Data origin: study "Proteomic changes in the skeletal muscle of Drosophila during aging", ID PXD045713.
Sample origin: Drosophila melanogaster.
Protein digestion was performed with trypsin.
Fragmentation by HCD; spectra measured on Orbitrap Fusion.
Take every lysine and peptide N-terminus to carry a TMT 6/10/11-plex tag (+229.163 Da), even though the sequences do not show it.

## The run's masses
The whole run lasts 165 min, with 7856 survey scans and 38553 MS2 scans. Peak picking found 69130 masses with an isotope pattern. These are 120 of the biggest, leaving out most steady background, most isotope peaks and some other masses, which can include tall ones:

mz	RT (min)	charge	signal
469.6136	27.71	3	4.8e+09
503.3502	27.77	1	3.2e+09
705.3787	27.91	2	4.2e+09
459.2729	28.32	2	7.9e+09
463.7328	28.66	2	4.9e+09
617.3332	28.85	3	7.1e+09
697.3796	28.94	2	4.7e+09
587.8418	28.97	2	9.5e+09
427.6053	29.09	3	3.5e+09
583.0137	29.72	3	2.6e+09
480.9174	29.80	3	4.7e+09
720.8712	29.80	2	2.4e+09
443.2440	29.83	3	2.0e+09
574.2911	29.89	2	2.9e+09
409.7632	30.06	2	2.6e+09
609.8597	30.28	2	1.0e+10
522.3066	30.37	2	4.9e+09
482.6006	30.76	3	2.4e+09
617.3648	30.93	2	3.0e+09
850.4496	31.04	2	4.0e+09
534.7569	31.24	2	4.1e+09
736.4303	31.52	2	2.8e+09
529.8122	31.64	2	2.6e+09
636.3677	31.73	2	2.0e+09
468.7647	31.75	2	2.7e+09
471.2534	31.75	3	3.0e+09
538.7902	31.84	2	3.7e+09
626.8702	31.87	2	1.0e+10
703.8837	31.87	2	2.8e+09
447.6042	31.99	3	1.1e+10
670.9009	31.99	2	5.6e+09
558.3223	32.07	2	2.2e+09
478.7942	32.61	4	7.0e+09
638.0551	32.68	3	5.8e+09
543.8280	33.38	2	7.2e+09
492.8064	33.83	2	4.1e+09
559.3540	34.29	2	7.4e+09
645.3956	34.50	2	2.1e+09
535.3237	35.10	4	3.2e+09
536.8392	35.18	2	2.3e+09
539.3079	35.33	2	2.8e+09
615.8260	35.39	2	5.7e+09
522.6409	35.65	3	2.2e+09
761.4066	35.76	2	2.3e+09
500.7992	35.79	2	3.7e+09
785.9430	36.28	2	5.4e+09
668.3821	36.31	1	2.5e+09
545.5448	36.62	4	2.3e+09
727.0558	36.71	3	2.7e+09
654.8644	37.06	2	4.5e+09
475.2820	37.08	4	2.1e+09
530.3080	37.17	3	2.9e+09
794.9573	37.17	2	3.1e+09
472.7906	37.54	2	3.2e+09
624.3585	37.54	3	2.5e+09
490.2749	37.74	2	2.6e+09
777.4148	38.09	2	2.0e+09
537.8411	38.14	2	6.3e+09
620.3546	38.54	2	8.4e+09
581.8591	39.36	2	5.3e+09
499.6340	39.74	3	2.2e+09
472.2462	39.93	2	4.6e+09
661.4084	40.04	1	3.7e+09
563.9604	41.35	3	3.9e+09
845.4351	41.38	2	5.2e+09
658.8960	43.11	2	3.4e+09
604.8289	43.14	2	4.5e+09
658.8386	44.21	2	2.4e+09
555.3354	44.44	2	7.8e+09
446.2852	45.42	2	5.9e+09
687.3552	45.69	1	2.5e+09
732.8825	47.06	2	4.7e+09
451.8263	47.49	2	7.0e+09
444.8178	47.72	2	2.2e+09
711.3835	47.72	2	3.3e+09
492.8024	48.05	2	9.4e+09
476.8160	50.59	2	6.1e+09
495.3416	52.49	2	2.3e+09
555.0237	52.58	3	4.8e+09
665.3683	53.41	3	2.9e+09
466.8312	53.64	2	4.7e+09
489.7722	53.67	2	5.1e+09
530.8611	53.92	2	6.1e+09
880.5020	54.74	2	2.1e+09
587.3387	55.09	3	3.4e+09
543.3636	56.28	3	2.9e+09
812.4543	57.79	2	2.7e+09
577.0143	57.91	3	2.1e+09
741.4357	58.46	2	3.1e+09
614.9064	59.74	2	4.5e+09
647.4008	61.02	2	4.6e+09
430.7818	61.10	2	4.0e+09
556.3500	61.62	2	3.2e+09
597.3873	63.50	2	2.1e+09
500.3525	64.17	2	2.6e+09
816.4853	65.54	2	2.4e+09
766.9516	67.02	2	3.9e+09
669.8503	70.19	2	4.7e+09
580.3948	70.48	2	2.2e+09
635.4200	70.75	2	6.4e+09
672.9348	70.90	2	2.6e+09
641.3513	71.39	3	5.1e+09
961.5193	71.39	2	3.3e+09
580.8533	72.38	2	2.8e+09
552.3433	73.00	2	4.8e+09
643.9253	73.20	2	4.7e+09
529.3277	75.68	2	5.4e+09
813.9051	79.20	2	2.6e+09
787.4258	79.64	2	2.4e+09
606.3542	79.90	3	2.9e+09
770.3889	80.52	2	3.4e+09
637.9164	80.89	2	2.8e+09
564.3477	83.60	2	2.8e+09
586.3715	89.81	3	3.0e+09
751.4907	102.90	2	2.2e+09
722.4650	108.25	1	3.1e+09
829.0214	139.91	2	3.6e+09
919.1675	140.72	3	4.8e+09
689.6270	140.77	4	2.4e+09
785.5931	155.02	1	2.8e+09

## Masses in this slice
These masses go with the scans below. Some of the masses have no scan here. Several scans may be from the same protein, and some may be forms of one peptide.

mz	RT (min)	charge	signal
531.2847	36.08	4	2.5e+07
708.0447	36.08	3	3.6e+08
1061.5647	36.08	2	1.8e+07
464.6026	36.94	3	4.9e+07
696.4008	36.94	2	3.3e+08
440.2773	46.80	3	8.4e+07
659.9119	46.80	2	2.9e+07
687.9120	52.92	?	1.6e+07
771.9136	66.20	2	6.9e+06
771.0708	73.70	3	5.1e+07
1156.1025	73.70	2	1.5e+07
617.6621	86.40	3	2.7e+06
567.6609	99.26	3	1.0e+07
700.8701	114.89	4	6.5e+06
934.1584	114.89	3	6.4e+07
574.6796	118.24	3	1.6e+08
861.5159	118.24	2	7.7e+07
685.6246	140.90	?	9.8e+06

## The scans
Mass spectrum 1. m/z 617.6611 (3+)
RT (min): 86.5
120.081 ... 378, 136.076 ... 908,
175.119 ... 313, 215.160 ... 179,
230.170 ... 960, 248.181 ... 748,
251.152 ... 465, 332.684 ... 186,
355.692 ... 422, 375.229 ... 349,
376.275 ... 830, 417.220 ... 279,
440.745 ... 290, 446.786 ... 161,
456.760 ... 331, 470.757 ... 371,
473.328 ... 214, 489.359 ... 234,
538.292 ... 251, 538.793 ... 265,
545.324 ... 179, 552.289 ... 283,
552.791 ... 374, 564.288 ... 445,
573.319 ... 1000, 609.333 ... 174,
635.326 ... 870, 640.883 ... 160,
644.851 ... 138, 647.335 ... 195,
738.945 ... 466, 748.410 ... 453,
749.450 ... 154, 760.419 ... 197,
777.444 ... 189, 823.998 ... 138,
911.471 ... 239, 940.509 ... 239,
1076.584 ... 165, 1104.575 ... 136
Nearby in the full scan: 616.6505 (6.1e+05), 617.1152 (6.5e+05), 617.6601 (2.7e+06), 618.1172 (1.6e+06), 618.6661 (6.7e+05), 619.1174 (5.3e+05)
Matched peaks: y1+ at 175.119 | y4+ at 417.220 | y5+ at 564.288 | y6+ at 635.326 | y7+ at 748.410 | y8+ at 911.471 | b2++ at 251.152 | b3++ at 332.684 | b4+ at 777.444 | b5+ at 940.509 | b5++ at 470.757 | b6++ at 552.289 | b3-NH3+ at 647.335 | b4-NH3+ at 760.419 | a4+ at 749.450 | imm(F) at 120.081 | imm(Y) at 136.076 | whole tag at 230.170 | b6++ iso1 at 552.791
Candidate sequences:
  RDYIYYLAFGNAR (confidence 99%)
From: Mitochondrial fission 1 protein (Fis1, B7YZT2)

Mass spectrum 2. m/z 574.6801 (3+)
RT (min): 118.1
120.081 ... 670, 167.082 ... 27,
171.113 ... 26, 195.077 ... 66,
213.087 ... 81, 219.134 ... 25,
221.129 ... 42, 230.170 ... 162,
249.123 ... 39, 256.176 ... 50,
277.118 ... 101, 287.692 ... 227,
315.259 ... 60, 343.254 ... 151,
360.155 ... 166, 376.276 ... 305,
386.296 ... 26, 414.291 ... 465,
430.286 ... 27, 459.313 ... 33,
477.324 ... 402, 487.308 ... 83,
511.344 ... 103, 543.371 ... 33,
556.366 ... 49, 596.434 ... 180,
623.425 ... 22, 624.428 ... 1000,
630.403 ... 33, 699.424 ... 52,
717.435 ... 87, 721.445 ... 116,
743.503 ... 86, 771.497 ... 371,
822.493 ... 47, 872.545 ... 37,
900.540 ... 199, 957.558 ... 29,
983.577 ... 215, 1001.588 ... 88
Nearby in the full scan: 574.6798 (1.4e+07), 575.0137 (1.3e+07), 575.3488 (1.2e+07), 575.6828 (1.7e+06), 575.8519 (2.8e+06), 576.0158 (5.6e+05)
Matched peaks: y1+ at 376.276 | y2+ at 477.324 | y3++ at 287.692 | y4+ at 721.445 | y5+ at 822.493 | b1+ at 343.254 | b2+ at 414.291 | b3+ at 511.344 | b4+ at 624.428 | b5+ at 771.497 | b6+ at 900.540 | b7+ at 1001.588 | y2-H2O+ at 459.313 | y3-H2O+ at 556.366 | b7-H2O+ at 983.577 | a1+ at 315.259 | a2+ at 386.296 | a4+ at 596.434 | a5+ at 743.503 | a6+ at 872.545 | int TF-CO at 221.129 | int TF at 249.123 | int FE at 277.118 | imm(F) at 120.081 | whole tag at 230.170
Candidate sequences:
  IAPIFETFPTK (confidence 99%)
From: Thioredoxin-like protein TXL (Txl, Q7KMR7)

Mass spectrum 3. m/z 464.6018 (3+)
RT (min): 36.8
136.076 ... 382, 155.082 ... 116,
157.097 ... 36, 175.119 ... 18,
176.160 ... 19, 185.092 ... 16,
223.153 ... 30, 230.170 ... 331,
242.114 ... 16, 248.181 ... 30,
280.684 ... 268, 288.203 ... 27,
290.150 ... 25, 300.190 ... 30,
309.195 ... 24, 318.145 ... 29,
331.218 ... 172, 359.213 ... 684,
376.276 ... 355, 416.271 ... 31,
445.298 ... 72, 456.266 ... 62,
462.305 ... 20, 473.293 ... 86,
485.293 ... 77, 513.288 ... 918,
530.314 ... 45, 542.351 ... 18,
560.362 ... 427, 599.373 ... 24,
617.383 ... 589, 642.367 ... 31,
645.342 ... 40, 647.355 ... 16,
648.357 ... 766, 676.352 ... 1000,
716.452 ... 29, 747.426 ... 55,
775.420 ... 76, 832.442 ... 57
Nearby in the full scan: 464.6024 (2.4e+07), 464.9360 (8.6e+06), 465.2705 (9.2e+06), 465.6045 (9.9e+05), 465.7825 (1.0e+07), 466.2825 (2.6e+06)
Matched peaks: y1+ at 376.276 | y3+ at 560.362 | y3++ at 280.684 | y4+ at 617.383 | y4++ at 309.195 | y5+ at 716.452 | b1+ at 359.213 | b2+ at 456.266 | b3+ at 513.288 | b4+ at 676.352 | b5+ at 775.420 | b6+ at 832.442 | y2-H2O+ at 445.298 | y2-H2O++ at 223.153 | y3-H2O+ at 542.351 | y4-H2O+ at 599.373 | y4-H2O++ at 300.190 | a1+ at 331.218 | a3+ at 485.293 | a4+ at 648.357 | a5+ at 747.426 | int PG at 155.082 | int VG at 157.097 | int PS at 185.092 | int GPS at 242.114 | int PGY at 318.145 | imm(Y) at 136.076 | whole tag at 230.170
Candidate sequences:
  EPGYVGPSK (confidence 99%)
From: Protein 4.1 homolog (cora, Q9V8R9)

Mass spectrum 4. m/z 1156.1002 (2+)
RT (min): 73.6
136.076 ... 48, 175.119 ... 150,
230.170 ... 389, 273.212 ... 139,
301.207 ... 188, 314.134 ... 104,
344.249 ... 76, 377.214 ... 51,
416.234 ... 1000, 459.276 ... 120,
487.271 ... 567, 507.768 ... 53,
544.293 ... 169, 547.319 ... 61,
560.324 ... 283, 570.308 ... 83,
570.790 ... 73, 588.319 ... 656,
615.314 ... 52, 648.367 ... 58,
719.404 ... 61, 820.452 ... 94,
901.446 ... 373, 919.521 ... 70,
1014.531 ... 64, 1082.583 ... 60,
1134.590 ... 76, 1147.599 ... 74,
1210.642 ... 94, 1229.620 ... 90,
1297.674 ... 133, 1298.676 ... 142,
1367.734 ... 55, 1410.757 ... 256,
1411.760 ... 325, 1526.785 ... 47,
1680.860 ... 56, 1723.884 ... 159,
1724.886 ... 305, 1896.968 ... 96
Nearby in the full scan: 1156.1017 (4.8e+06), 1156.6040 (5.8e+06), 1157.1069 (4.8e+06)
Matched peaks: y1+ at 175.119 | y3+ at 377.214 | y5+ at 547.319 | y6+ at 648.367 | y7+ at 719.404 | y8+ at 820.452 | y9+ at 919.521 | y10+ at 1082.583 | y12+ at 1210.642 | y13+ at 1297.674 | y14+ at 1410.757 | y17+ at 1723.884 | b1+ at 301.207 | b2+ at 416.234 | b3+ at 487.271 | b4+ at 588.319 | b7+ at 901.446 | b8+ at 1014.531 | b11+ at 1229.620 | b4-H2O+ at 570.308 | a1+ at 273.212 | a3+ at 459.276 | a4+ at 560.324 | prec-NH3++ at 1147.599 | int PTD at 314.134 | imm(Y) at 136.076 | whole tag at 230.170 | y13+ iso1 at 1298.676 | y14+ iso1 at 1411.760 | y17+ iso1 at 1724.886
Candidate sequences:
  ADATPTDLSGAYVTATAVTTR (confidence 99%)
From: Protein 4.1 homolog (cora, Q9V8R9)

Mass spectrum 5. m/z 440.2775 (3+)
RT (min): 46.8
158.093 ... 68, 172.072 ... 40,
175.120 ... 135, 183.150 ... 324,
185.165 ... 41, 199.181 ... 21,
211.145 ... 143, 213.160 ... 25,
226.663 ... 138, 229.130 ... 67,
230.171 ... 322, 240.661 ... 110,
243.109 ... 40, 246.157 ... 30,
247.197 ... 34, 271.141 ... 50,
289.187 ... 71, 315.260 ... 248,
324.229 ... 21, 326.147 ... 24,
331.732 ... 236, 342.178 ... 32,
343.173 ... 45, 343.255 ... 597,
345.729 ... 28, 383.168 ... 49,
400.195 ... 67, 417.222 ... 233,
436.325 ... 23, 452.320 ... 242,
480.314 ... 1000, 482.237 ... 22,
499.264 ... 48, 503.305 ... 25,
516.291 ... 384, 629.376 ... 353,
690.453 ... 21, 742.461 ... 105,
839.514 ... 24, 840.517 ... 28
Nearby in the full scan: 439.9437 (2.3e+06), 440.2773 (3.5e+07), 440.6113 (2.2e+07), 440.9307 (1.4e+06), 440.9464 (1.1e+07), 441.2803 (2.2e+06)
Matched peaks: y1+ at 175.120 | y2+ at 246.157 | y4+ at 417.222 | y5+ at 516.291 | y6+ at 629.376 | y7+ at 742.461 | y8+ at 839.514 | b1+ at 343.255 | b2+ at 480.314 | b2++ at 240.661 | b3++ at 289.187 | b4+ at 690.453 | b4++ at 345.729 | y1-NH3+ at 158.093 | y2-NH3+ at 229.130 | y3-NH3+ at 343.173 | y4-NH3+ at 400.195 | y5-NH3+ at 499.264 | a1+ at 315.260 | a2+ at 452.320 | int GN at 172.072 | int PL-CO at 183.150 | int IV-CO at 185.165 | int PL at 211.145 | int IV at 213.160 | int GNA at 243.109 | int VGN at 271.141 | int PLI at 324.229 | int VGNA at 342.178 | whole tag at 230.171
Candidate sequences:
  LHPLIVGNAR (confidence 99%)
From: Probable cytochrome P450 12a4, mitochondrial (Cyp12a4, Q9VE00)

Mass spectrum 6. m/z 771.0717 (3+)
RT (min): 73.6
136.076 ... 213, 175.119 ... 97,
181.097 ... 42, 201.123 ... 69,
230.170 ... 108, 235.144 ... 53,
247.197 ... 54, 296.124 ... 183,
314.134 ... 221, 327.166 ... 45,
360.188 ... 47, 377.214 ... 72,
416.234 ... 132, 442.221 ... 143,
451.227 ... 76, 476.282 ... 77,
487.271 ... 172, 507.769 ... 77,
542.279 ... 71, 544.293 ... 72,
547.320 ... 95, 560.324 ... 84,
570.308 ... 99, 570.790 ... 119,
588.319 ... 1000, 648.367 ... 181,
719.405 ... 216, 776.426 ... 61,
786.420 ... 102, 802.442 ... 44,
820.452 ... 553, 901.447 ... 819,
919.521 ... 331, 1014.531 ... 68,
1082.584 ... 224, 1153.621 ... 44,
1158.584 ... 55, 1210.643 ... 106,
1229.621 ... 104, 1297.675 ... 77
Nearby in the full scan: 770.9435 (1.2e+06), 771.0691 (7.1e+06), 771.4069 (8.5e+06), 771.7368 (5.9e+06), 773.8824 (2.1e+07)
The same neutral mass as scan 4, in a different charge state and at about the same time. Recurring here: scan 4's y5+, y6+, y7+, y8+, y9+, y10+, y12+ and y13+.
Matched peaks: y1+ at 175.119 | y3+ at 377.214 | y4+ at 476.282 | y5+ at 547.320 | y6+ at 648.367 | y7+ at 719.405 | y8+ at 820.452 | y9+ at 919.521 | y10+ at 1082.584 | y11+ at 1153.621 | y12+ at 1210.643 | y13+ at 1297.675 | b2+ at 416.234 | b3+ at 487.271 | b4+ at 588.319 | b6+ at 786.420 | b7+ at 901.447 | b8+ at 1014.531 | b10+ at 1158.584 | b11+ at 1229.621 | y3-NH3+ at 360.188 | y8-H2O+ at 802.442 | b4-H2O+ at 570.308 | a4+ at 560.324 | int LS at 201.123 | int PTD-H2O at 296.124 | int PTD at 314.134 | imm(Y) at 136.076 | whole tag at 230.170
Candidate sequences:
  ADATPTDLSGAYVTATAVTTR (confidence 99%)
From: Protein 4.1 homolog (cora, Q9V8R9)

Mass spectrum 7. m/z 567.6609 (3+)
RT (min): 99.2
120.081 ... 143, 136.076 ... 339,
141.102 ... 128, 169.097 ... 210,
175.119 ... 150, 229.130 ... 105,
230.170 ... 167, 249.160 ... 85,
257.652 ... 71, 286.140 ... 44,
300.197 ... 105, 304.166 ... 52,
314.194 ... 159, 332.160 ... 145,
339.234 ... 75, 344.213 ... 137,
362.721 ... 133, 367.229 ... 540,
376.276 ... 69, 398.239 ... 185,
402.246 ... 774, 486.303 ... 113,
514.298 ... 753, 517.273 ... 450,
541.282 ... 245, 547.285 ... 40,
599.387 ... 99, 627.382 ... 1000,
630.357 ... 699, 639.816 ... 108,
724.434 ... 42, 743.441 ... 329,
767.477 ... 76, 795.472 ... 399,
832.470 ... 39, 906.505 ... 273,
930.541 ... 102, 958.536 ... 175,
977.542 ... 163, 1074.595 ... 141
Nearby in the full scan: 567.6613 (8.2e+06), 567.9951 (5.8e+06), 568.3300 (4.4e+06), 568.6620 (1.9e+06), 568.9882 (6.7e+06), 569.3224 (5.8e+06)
Matched peaks: y1+ at 175.119 | y4+ at 402.246 | y5+ at 517.273 | y6+ at 630.357 | y7+ at 743.441 | y8+ at 906.505 | y9+ at 977.542 | y10+ at 1074.595 | b1+ at 367.229 | b2+ at 514.298 | b2++ at 257.652 | b3+ at 627.382 | b3++ at 314.194 | b4+ at 724.434 | b4++ at 362.721 | b5+ at 795.472 | b5++ at 398.239 | b6+ at 958.536 | y2-NH3+ at 229.130 | a1+ at 339.234 | a2+ at 486.303 | a3+ at 599.387 | a5+ at 767.477 | a6+ at 930.541 | int PA-CO at 141.102 | int PA at 169.097 | int LDG at 286.140 | int PAY at 332.160 | imm(F) at 120.081 | imm(Y) at 136.076 | whole tag at 230.170
Candidate sequences:
  HFLPAYILDGVAR (confidence 99%)
From: Putative fatty acyl-CoA reductase CG5065 (CG5065, A1ZAI5)

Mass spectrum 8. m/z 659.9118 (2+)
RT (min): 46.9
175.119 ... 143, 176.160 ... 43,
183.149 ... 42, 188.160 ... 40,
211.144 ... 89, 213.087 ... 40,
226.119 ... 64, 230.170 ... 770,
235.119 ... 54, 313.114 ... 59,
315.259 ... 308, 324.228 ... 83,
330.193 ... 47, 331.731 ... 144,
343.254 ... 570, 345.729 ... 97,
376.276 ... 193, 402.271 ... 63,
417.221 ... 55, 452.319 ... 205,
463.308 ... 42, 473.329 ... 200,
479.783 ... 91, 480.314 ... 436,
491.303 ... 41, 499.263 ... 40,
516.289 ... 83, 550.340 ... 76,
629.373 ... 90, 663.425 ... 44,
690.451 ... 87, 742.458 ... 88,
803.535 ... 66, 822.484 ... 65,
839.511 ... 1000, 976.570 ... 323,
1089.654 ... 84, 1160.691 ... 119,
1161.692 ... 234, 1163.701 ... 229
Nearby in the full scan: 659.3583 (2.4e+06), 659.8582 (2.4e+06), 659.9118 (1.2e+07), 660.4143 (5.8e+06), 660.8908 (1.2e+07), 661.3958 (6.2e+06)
Same neutral mass as scan 5, in a different charge state and at about the same time. Recurring here: scan 5's b2+, b4+, y1+, y4+, y5+, y6+, y7+ and y8+.
Matched peaks: y1+ at 175.119 | y4+ at 417.221 | y5+ at 516.289 | y6+ at 629.373 | y7+ at 742.458 | y8+ at 839.511 | y9+ at 976.570 | b1+ at 343.254 | b2+ at 480.314 | b4+ at 690.451 | b5+ at 803.535 | b5++ at 402.271 | y5-NH3+ at 499.263 | y8-NH3+ at 822.484 | a1+ at 315.259 | a2+ at 452.319 | int PL-CO at 183.149 | int PL at 211.144 | int HP at 235.119 | int PLI at 324.228 | whole tag at 230.170
Candidate sequences:
  LHPLIVGNAR (confidence 99%)
From: Probable cytochrome P450 12a4, mitochondrial (Cyp12a4, Q9VE00)

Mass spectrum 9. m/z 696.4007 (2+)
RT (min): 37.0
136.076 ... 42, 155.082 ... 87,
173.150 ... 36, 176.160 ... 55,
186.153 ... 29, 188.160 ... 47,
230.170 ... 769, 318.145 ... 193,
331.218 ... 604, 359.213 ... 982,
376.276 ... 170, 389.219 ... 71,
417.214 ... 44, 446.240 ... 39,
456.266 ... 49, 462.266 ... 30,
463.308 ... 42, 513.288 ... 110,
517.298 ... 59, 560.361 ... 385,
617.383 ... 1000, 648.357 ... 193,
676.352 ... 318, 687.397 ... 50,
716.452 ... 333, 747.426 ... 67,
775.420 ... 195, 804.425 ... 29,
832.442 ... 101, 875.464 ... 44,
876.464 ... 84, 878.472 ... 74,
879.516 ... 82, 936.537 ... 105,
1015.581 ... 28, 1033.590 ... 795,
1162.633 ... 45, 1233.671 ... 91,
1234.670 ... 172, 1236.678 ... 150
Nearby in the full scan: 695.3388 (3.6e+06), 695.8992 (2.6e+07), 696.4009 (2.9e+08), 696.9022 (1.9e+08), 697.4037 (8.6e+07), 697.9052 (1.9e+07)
The same neutral mass as scan 3, at another charge and at about the same time. Recurring here: scan 3's b3+, b4+, b5+, b6+, y1+, y3+, y4+ and y5+.
Matched peaks: y1+ at 376.276 | y2+ at 463.308 | y3+ at 560.361 | y4+ at 617.383 | y5+ at 716.452 | y6+ at 879.516 | y7+ at 936.537 | y8+ at 1033.590 | y8++ at 517.298 | b1+ at 359.213 | b2+ at 456.266 | b3+ at 513.288 | b4+ at 676.352 | b5+ at 775.420 | b6+ at 832.442 | y8-H2O+ at 1015.581 | a1+ at 331.218 | a4+ at 648.357 | a5+ at 747.426 | prec-H2O++ at 687.397 | int PG at 155.082 | int PGY at 318.145 | int PGYV at 417.214 | imm(Y) at 136.076 | whole tag at 230.170
Candidate sequences:
  EPGYVGPSK (confidence 99%)
From: Protein 4.1 homolog (cora, Q9V8R9)

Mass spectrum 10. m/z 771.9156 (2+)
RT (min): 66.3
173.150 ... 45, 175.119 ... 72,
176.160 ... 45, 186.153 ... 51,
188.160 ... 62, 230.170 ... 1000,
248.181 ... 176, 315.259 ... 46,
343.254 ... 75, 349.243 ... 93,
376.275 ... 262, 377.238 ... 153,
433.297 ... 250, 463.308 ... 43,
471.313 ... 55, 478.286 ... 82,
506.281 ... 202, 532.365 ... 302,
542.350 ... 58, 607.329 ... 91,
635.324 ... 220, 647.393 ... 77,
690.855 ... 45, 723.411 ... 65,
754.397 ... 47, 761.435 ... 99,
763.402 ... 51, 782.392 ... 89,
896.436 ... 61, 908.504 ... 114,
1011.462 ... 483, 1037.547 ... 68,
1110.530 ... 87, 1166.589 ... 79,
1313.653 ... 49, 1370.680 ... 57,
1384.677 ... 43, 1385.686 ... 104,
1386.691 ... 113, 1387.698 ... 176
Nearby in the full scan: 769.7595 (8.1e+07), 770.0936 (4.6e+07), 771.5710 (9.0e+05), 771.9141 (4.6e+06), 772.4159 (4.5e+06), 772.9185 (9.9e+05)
Matched peaks: y1+ at 376.275 | y2+ at 433.297 | y3+ at 532.365 | y4+ at 647.393 | y5+ at 761.435 | y6+ at 908.504 | y7+ at 1037.547 | y8+ at 1166.589 | b1+ at 377.238 | b2+ at 506.281 | b3+ at 635.324 | b4+ at 782.392 | b5+ at 896.436 | b6+ at 1011.462 | b7+ at 1110.530 | a1+ at 349.243 | a2+ at 478.286 | a3+ at 607.329 | a4+ at 754.397 | prec-NH3++ at 763.402 | whole tag at 230.170
Candidate sequences:
  FEEFNDVGK (confidence 99%)
From: IP17311p (mub, A4IJ59)

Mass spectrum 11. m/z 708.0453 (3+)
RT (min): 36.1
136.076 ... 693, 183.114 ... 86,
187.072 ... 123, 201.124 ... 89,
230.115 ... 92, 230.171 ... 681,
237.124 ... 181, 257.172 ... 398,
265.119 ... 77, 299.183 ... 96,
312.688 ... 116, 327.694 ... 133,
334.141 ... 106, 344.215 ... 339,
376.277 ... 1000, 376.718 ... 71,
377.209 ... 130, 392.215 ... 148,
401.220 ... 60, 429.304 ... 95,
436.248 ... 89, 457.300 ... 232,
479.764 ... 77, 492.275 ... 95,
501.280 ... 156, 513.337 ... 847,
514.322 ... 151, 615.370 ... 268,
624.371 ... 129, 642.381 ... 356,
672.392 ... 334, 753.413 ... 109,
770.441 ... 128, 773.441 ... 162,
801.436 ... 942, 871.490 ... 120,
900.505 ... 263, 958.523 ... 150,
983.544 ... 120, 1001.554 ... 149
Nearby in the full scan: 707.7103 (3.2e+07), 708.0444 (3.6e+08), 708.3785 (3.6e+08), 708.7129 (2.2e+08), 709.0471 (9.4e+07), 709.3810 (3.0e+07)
Matched peaks: y1+ at 376.277 | y2+ at 513.337 | y2++ at 257.172 | y3+ at 642.381 | y4+ at 770.441 | y5+ at 871.490 | y5++ at 436.248 | y6+ at 958.523 | y6++ at 479.764 | b1+ at 344.215 | b2+ at 457.300 | b3+ at 514.322 | b4+ at 615.370 | b5+ at 672.392 | b6+ at 801.436 | b7+ at 900.505 | b8+ at 1001.554 | y3-H2O+ at 624.371 | y3-H2O++ at 312.688 | y4-NH3+ at 753.413 | y4-H2O++ at 376.718 | y4-NH3++ at 377.209 | b8-H2O+ at 983.544 | a2+ at 429.304 | a6+ at 773.441 | int VT-H2O at 183.114 | int GE at 187.072 | int VT at 201.124 | int TQ at 230.115 | int TY-CO at 237.124 | int TY at 265.119 | imm(Y) at 136.076 | whole tag at 230.171
Candidate sequences:
  NLGTGEVTYSTQEHK (confidence 99%)
From: Protein 4.1 homolog (cora, Q9V8R9)

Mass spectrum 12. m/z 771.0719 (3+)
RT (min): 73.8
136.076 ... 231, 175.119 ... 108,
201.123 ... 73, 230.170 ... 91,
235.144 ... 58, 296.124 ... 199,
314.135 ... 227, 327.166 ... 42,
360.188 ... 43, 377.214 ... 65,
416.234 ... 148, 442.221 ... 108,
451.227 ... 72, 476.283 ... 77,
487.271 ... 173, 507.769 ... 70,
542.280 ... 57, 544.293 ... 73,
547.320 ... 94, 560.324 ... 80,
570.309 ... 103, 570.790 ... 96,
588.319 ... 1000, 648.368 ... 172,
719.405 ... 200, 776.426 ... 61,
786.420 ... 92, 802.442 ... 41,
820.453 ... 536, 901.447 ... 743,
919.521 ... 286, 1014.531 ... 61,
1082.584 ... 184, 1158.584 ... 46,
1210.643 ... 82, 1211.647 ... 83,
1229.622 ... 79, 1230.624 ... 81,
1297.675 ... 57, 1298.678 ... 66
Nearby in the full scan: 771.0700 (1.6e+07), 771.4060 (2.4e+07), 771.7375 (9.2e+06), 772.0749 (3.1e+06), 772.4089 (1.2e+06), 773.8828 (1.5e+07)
Same precursor as scan 6 and at about the same time. The peaks in common include scan 6's y5+, y6+, y7+, y8+, y9+, y10+, y12+ and y13+.
Matched peaks: y1+ at 175.119 | y3+ at 377.214 | y4+ at 476.283 | y5+ at 547.320 | y6+ at 648.368 | y7+ at 719.405 | y8+ at 820.453 | y9+ at 919.521 | y10+ at 1082.584 | y12+ at 1210.643 | y13+ at 1297.675 | b2+ at 416.234 | b3+ at 487.271 | b4+ at 588.319 | b6+ at 786.420 | b7+ at 901.447 | b8+ at 1014.531 | b10+ at 1158.584 | b11+ at 1229.622 | y3-NH3+ at 360.188 | y8-H2O+ at 802.442 | b4-H2O+ at 570.309 | a4+ at 560.324 | int LS at 201.123 | int PTD-H2O at 296.124 | int PTD at 314.135 | imm(Y) at 136.076 | whole tag at 230.170 | y12+ iso1 at 1211.647 | b11+ iso1 at 1230.624 | y13+ iso1 at 1298.678
Candidate sequences:
  ADATPTDLSGAYVTATAVTTR (confidence 99%)
From: Protein 4.1 homolog (cora, Q9V8R9)

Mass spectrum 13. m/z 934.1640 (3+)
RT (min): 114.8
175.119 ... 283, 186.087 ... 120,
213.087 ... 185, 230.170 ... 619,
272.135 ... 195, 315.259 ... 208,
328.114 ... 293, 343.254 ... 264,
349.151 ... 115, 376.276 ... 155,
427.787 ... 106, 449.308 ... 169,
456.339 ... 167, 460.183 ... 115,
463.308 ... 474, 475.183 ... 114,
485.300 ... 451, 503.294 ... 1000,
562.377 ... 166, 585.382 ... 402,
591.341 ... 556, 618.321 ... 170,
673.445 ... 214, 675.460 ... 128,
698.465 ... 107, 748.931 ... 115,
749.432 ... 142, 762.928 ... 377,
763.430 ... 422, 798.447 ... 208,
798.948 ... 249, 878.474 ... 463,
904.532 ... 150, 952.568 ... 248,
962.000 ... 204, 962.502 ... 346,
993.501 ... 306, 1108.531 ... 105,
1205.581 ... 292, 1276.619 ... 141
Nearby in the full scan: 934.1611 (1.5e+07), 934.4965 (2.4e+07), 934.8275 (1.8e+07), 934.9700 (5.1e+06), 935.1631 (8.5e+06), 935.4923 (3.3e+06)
Matched peaks: y1+ at 175.119 | y4+ at 503.294 | y5+ at 618.321 | y7+ at 878.474 | y8+ at 993.501 | y9+ at 1108.531 | y10+ at 1205.581 | y11+ at 1276.619 | b1+ at 343.254 | b2+ at 456.339 | b3+ at 585.382 | b4+ at 698.465 | b5++ at 427.787 | b6++ at 485.300 | b8++ at 591.341 | b11++ at 762.928 | b12++ at 798.447 | b15++ at 962.000 | y2-NH3+ at 272.135 | b6-NH3+ at 952.568 | a1+ at 315.259 | int DP at 213.087 | int DPD at 328.114 | int PDDF at 475.183 | whole tag at 230.170 | b11++ iso1 at 763.430 | b12++ iso1 at 798.948 | b15++ iso1 at 962.502
Candidate sequences:
  ILELRDPDTLEAPDDFIDTINR (confidence 90%)
From: Probable cytochrome P450 12a4, mitochondrial (Cyp12a4, Q9VE00)

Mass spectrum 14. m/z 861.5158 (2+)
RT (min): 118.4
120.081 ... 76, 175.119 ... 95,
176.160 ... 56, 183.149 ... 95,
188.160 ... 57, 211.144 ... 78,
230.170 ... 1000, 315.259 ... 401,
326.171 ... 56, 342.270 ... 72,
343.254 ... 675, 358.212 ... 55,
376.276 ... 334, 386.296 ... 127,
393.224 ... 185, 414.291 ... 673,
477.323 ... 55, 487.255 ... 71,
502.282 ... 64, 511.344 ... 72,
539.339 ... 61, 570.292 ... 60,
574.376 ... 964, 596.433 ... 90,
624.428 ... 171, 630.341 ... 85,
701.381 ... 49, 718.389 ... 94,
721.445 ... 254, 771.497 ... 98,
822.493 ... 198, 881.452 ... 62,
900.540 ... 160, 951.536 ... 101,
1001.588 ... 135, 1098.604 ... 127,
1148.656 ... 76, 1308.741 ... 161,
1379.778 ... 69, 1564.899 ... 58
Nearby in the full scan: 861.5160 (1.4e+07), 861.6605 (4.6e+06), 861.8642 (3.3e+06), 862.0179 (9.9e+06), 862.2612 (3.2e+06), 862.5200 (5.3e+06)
Same neutral mass as scan 2, in a different charge state and at about the same time. Recurring here: scan 2's b4+, b5+, b6+, b7+, y1+, y2+, y4+ and y5+.
Matched peaks: y1+ at 376.276 | y2+ at 477.323 | y3+ at 574.376 | y4+ at 721.445 | y5+ at 822.493 | y6+ at 951.536 | y7+ at 1098.604 | y9+ at 1308.741 | y10+ at 1379.778 | b1+ at 343.254 | b2+ at 414.291 | b3+ at 511.344 | b4+ at 624.428 | b5+ at 771.497 | b6+ at 900.540 | b7+ at 1001.588 | b8+ at 1148.656 | a1+ at 315.259 | a2+ at 386.296 | a4+ at 596.433 | int PI-CO at 183.149 | int PI at 211.144 | int PIF at 358.212 | int PIFE at 487.255 | imm(F) at 120.081 | whole tag at 230.170
Candidate sequences:
  IAPIFETFPTK (confidence 99%)
From: Thioredoxin-like protein TXL (Txl, Q7KMR7)

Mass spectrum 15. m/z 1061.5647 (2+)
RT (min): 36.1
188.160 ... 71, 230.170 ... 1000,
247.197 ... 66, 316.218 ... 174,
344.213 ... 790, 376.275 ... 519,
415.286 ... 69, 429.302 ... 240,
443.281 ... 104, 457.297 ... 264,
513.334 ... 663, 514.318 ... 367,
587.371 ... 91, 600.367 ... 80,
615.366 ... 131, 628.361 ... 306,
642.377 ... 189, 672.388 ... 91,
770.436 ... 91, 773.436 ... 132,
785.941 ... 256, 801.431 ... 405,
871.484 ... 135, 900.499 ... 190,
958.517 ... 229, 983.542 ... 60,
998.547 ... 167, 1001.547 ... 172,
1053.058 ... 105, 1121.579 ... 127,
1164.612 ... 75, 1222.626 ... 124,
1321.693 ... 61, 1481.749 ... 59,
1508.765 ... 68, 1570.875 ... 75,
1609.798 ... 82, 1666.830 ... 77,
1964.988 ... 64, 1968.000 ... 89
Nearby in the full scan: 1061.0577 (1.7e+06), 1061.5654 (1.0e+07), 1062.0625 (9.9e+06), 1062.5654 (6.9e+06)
The same neutral mass as scan 11, in a different charge state and at about the same time. The peaks in common include scan 11's b7+, b8+, y1+, y2+, y3+, y4+, y5+ and y6+.
Matched peaks: y1+ at 376.275 | y2+ at 513.334 | y3+ at 642.377 | y4+ at 770.436 | y5+ at 871.484 | y6+ at 958.517 | y7+ at 1121.579 | y8+ at 1222.626 | y9+ at 1321.693 | b1+ at 344.213 | b2+ at 457.297 | b3+ at 514.318 | b4+ at 615.366 | b5+ at 672.388 | b6+ at 801.431 | b7+ at 900.499 | b8+ at 1001.547 | b9+ at 1164.612 | b13+ at 1609.798 | b8-H2O+ at 983.542 | a1+ at 316.218 | a2+ at 429.302 | a4+ at 587.371 | a6+ at 773.436 | prec-NH3++ at 1053.058 | whole tag at 230.170
Candidate sequences:
  NLGTGEVTYSTQEHK (confidence 99%)
From: Protein 4.1 homolog (cora, Q9V8R9)

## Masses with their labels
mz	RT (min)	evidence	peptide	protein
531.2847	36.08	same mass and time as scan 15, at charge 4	NLGTGEVTYSTQEHK	cora
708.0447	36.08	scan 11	NLGTGEVTYSTQEHK	cora
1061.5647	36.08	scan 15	NLGTGEVTYSTQEHK	cora
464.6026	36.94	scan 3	EPGYVGPSK	cora
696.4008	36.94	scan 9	EPGYVGPSK	cora
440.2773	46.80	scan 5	LHPLIVGNAR	Cyp12a4
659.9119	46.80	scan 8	LHPLIVGNAR	Cyp12a4
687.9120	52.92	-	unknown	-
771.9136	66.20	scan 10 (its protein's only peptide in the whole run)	FEEFNDVGK	mub (rests on one peptide)
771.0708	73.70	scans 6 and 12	ADATPTDLSGAYVTATAVTTR	cora
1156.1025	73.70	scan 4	ADATPTDLSGAYVTATAVTTR	cora
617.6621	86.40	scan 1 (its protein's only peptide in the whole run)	RDYIYYLAFGNAR	Fis1 (rests on one peptide)
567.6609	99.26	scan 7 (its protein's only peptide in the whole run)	HFLPAYILDGVAR	CG5065 (rests on one peptide)
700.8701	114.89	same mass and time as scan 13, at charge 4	ILELRDPDTLEAPDDFIDTINR	Cyp12a4
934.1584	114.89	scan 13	ILELRDPDTLEAPDDFIDTINR	Cyp12a4
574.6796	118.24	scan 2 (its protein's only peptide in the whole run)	IAPIFETFPTK	Txl (rests on one peptide)
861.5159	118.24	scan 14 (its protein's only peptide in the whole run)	IAPIFETFPTK	Txl (rests on one peptide)
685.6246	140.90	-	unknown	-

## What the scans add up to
- Scans 3, 4, 6, 9, 11, 12 and 15: 3 peptides of Protein 4.1 homolog (cora, Q9V8R9). These scans cover residues 722-730 and 1466-1501 of its 1698 residues.
- Scans 5, 8 and 13: 2 peptides of Probable cytochrome P450 12a4, mitochondrial (Cyp12a4, Q9VE00). These scans cover residues 189-210 and 395-404 of its 536 residues.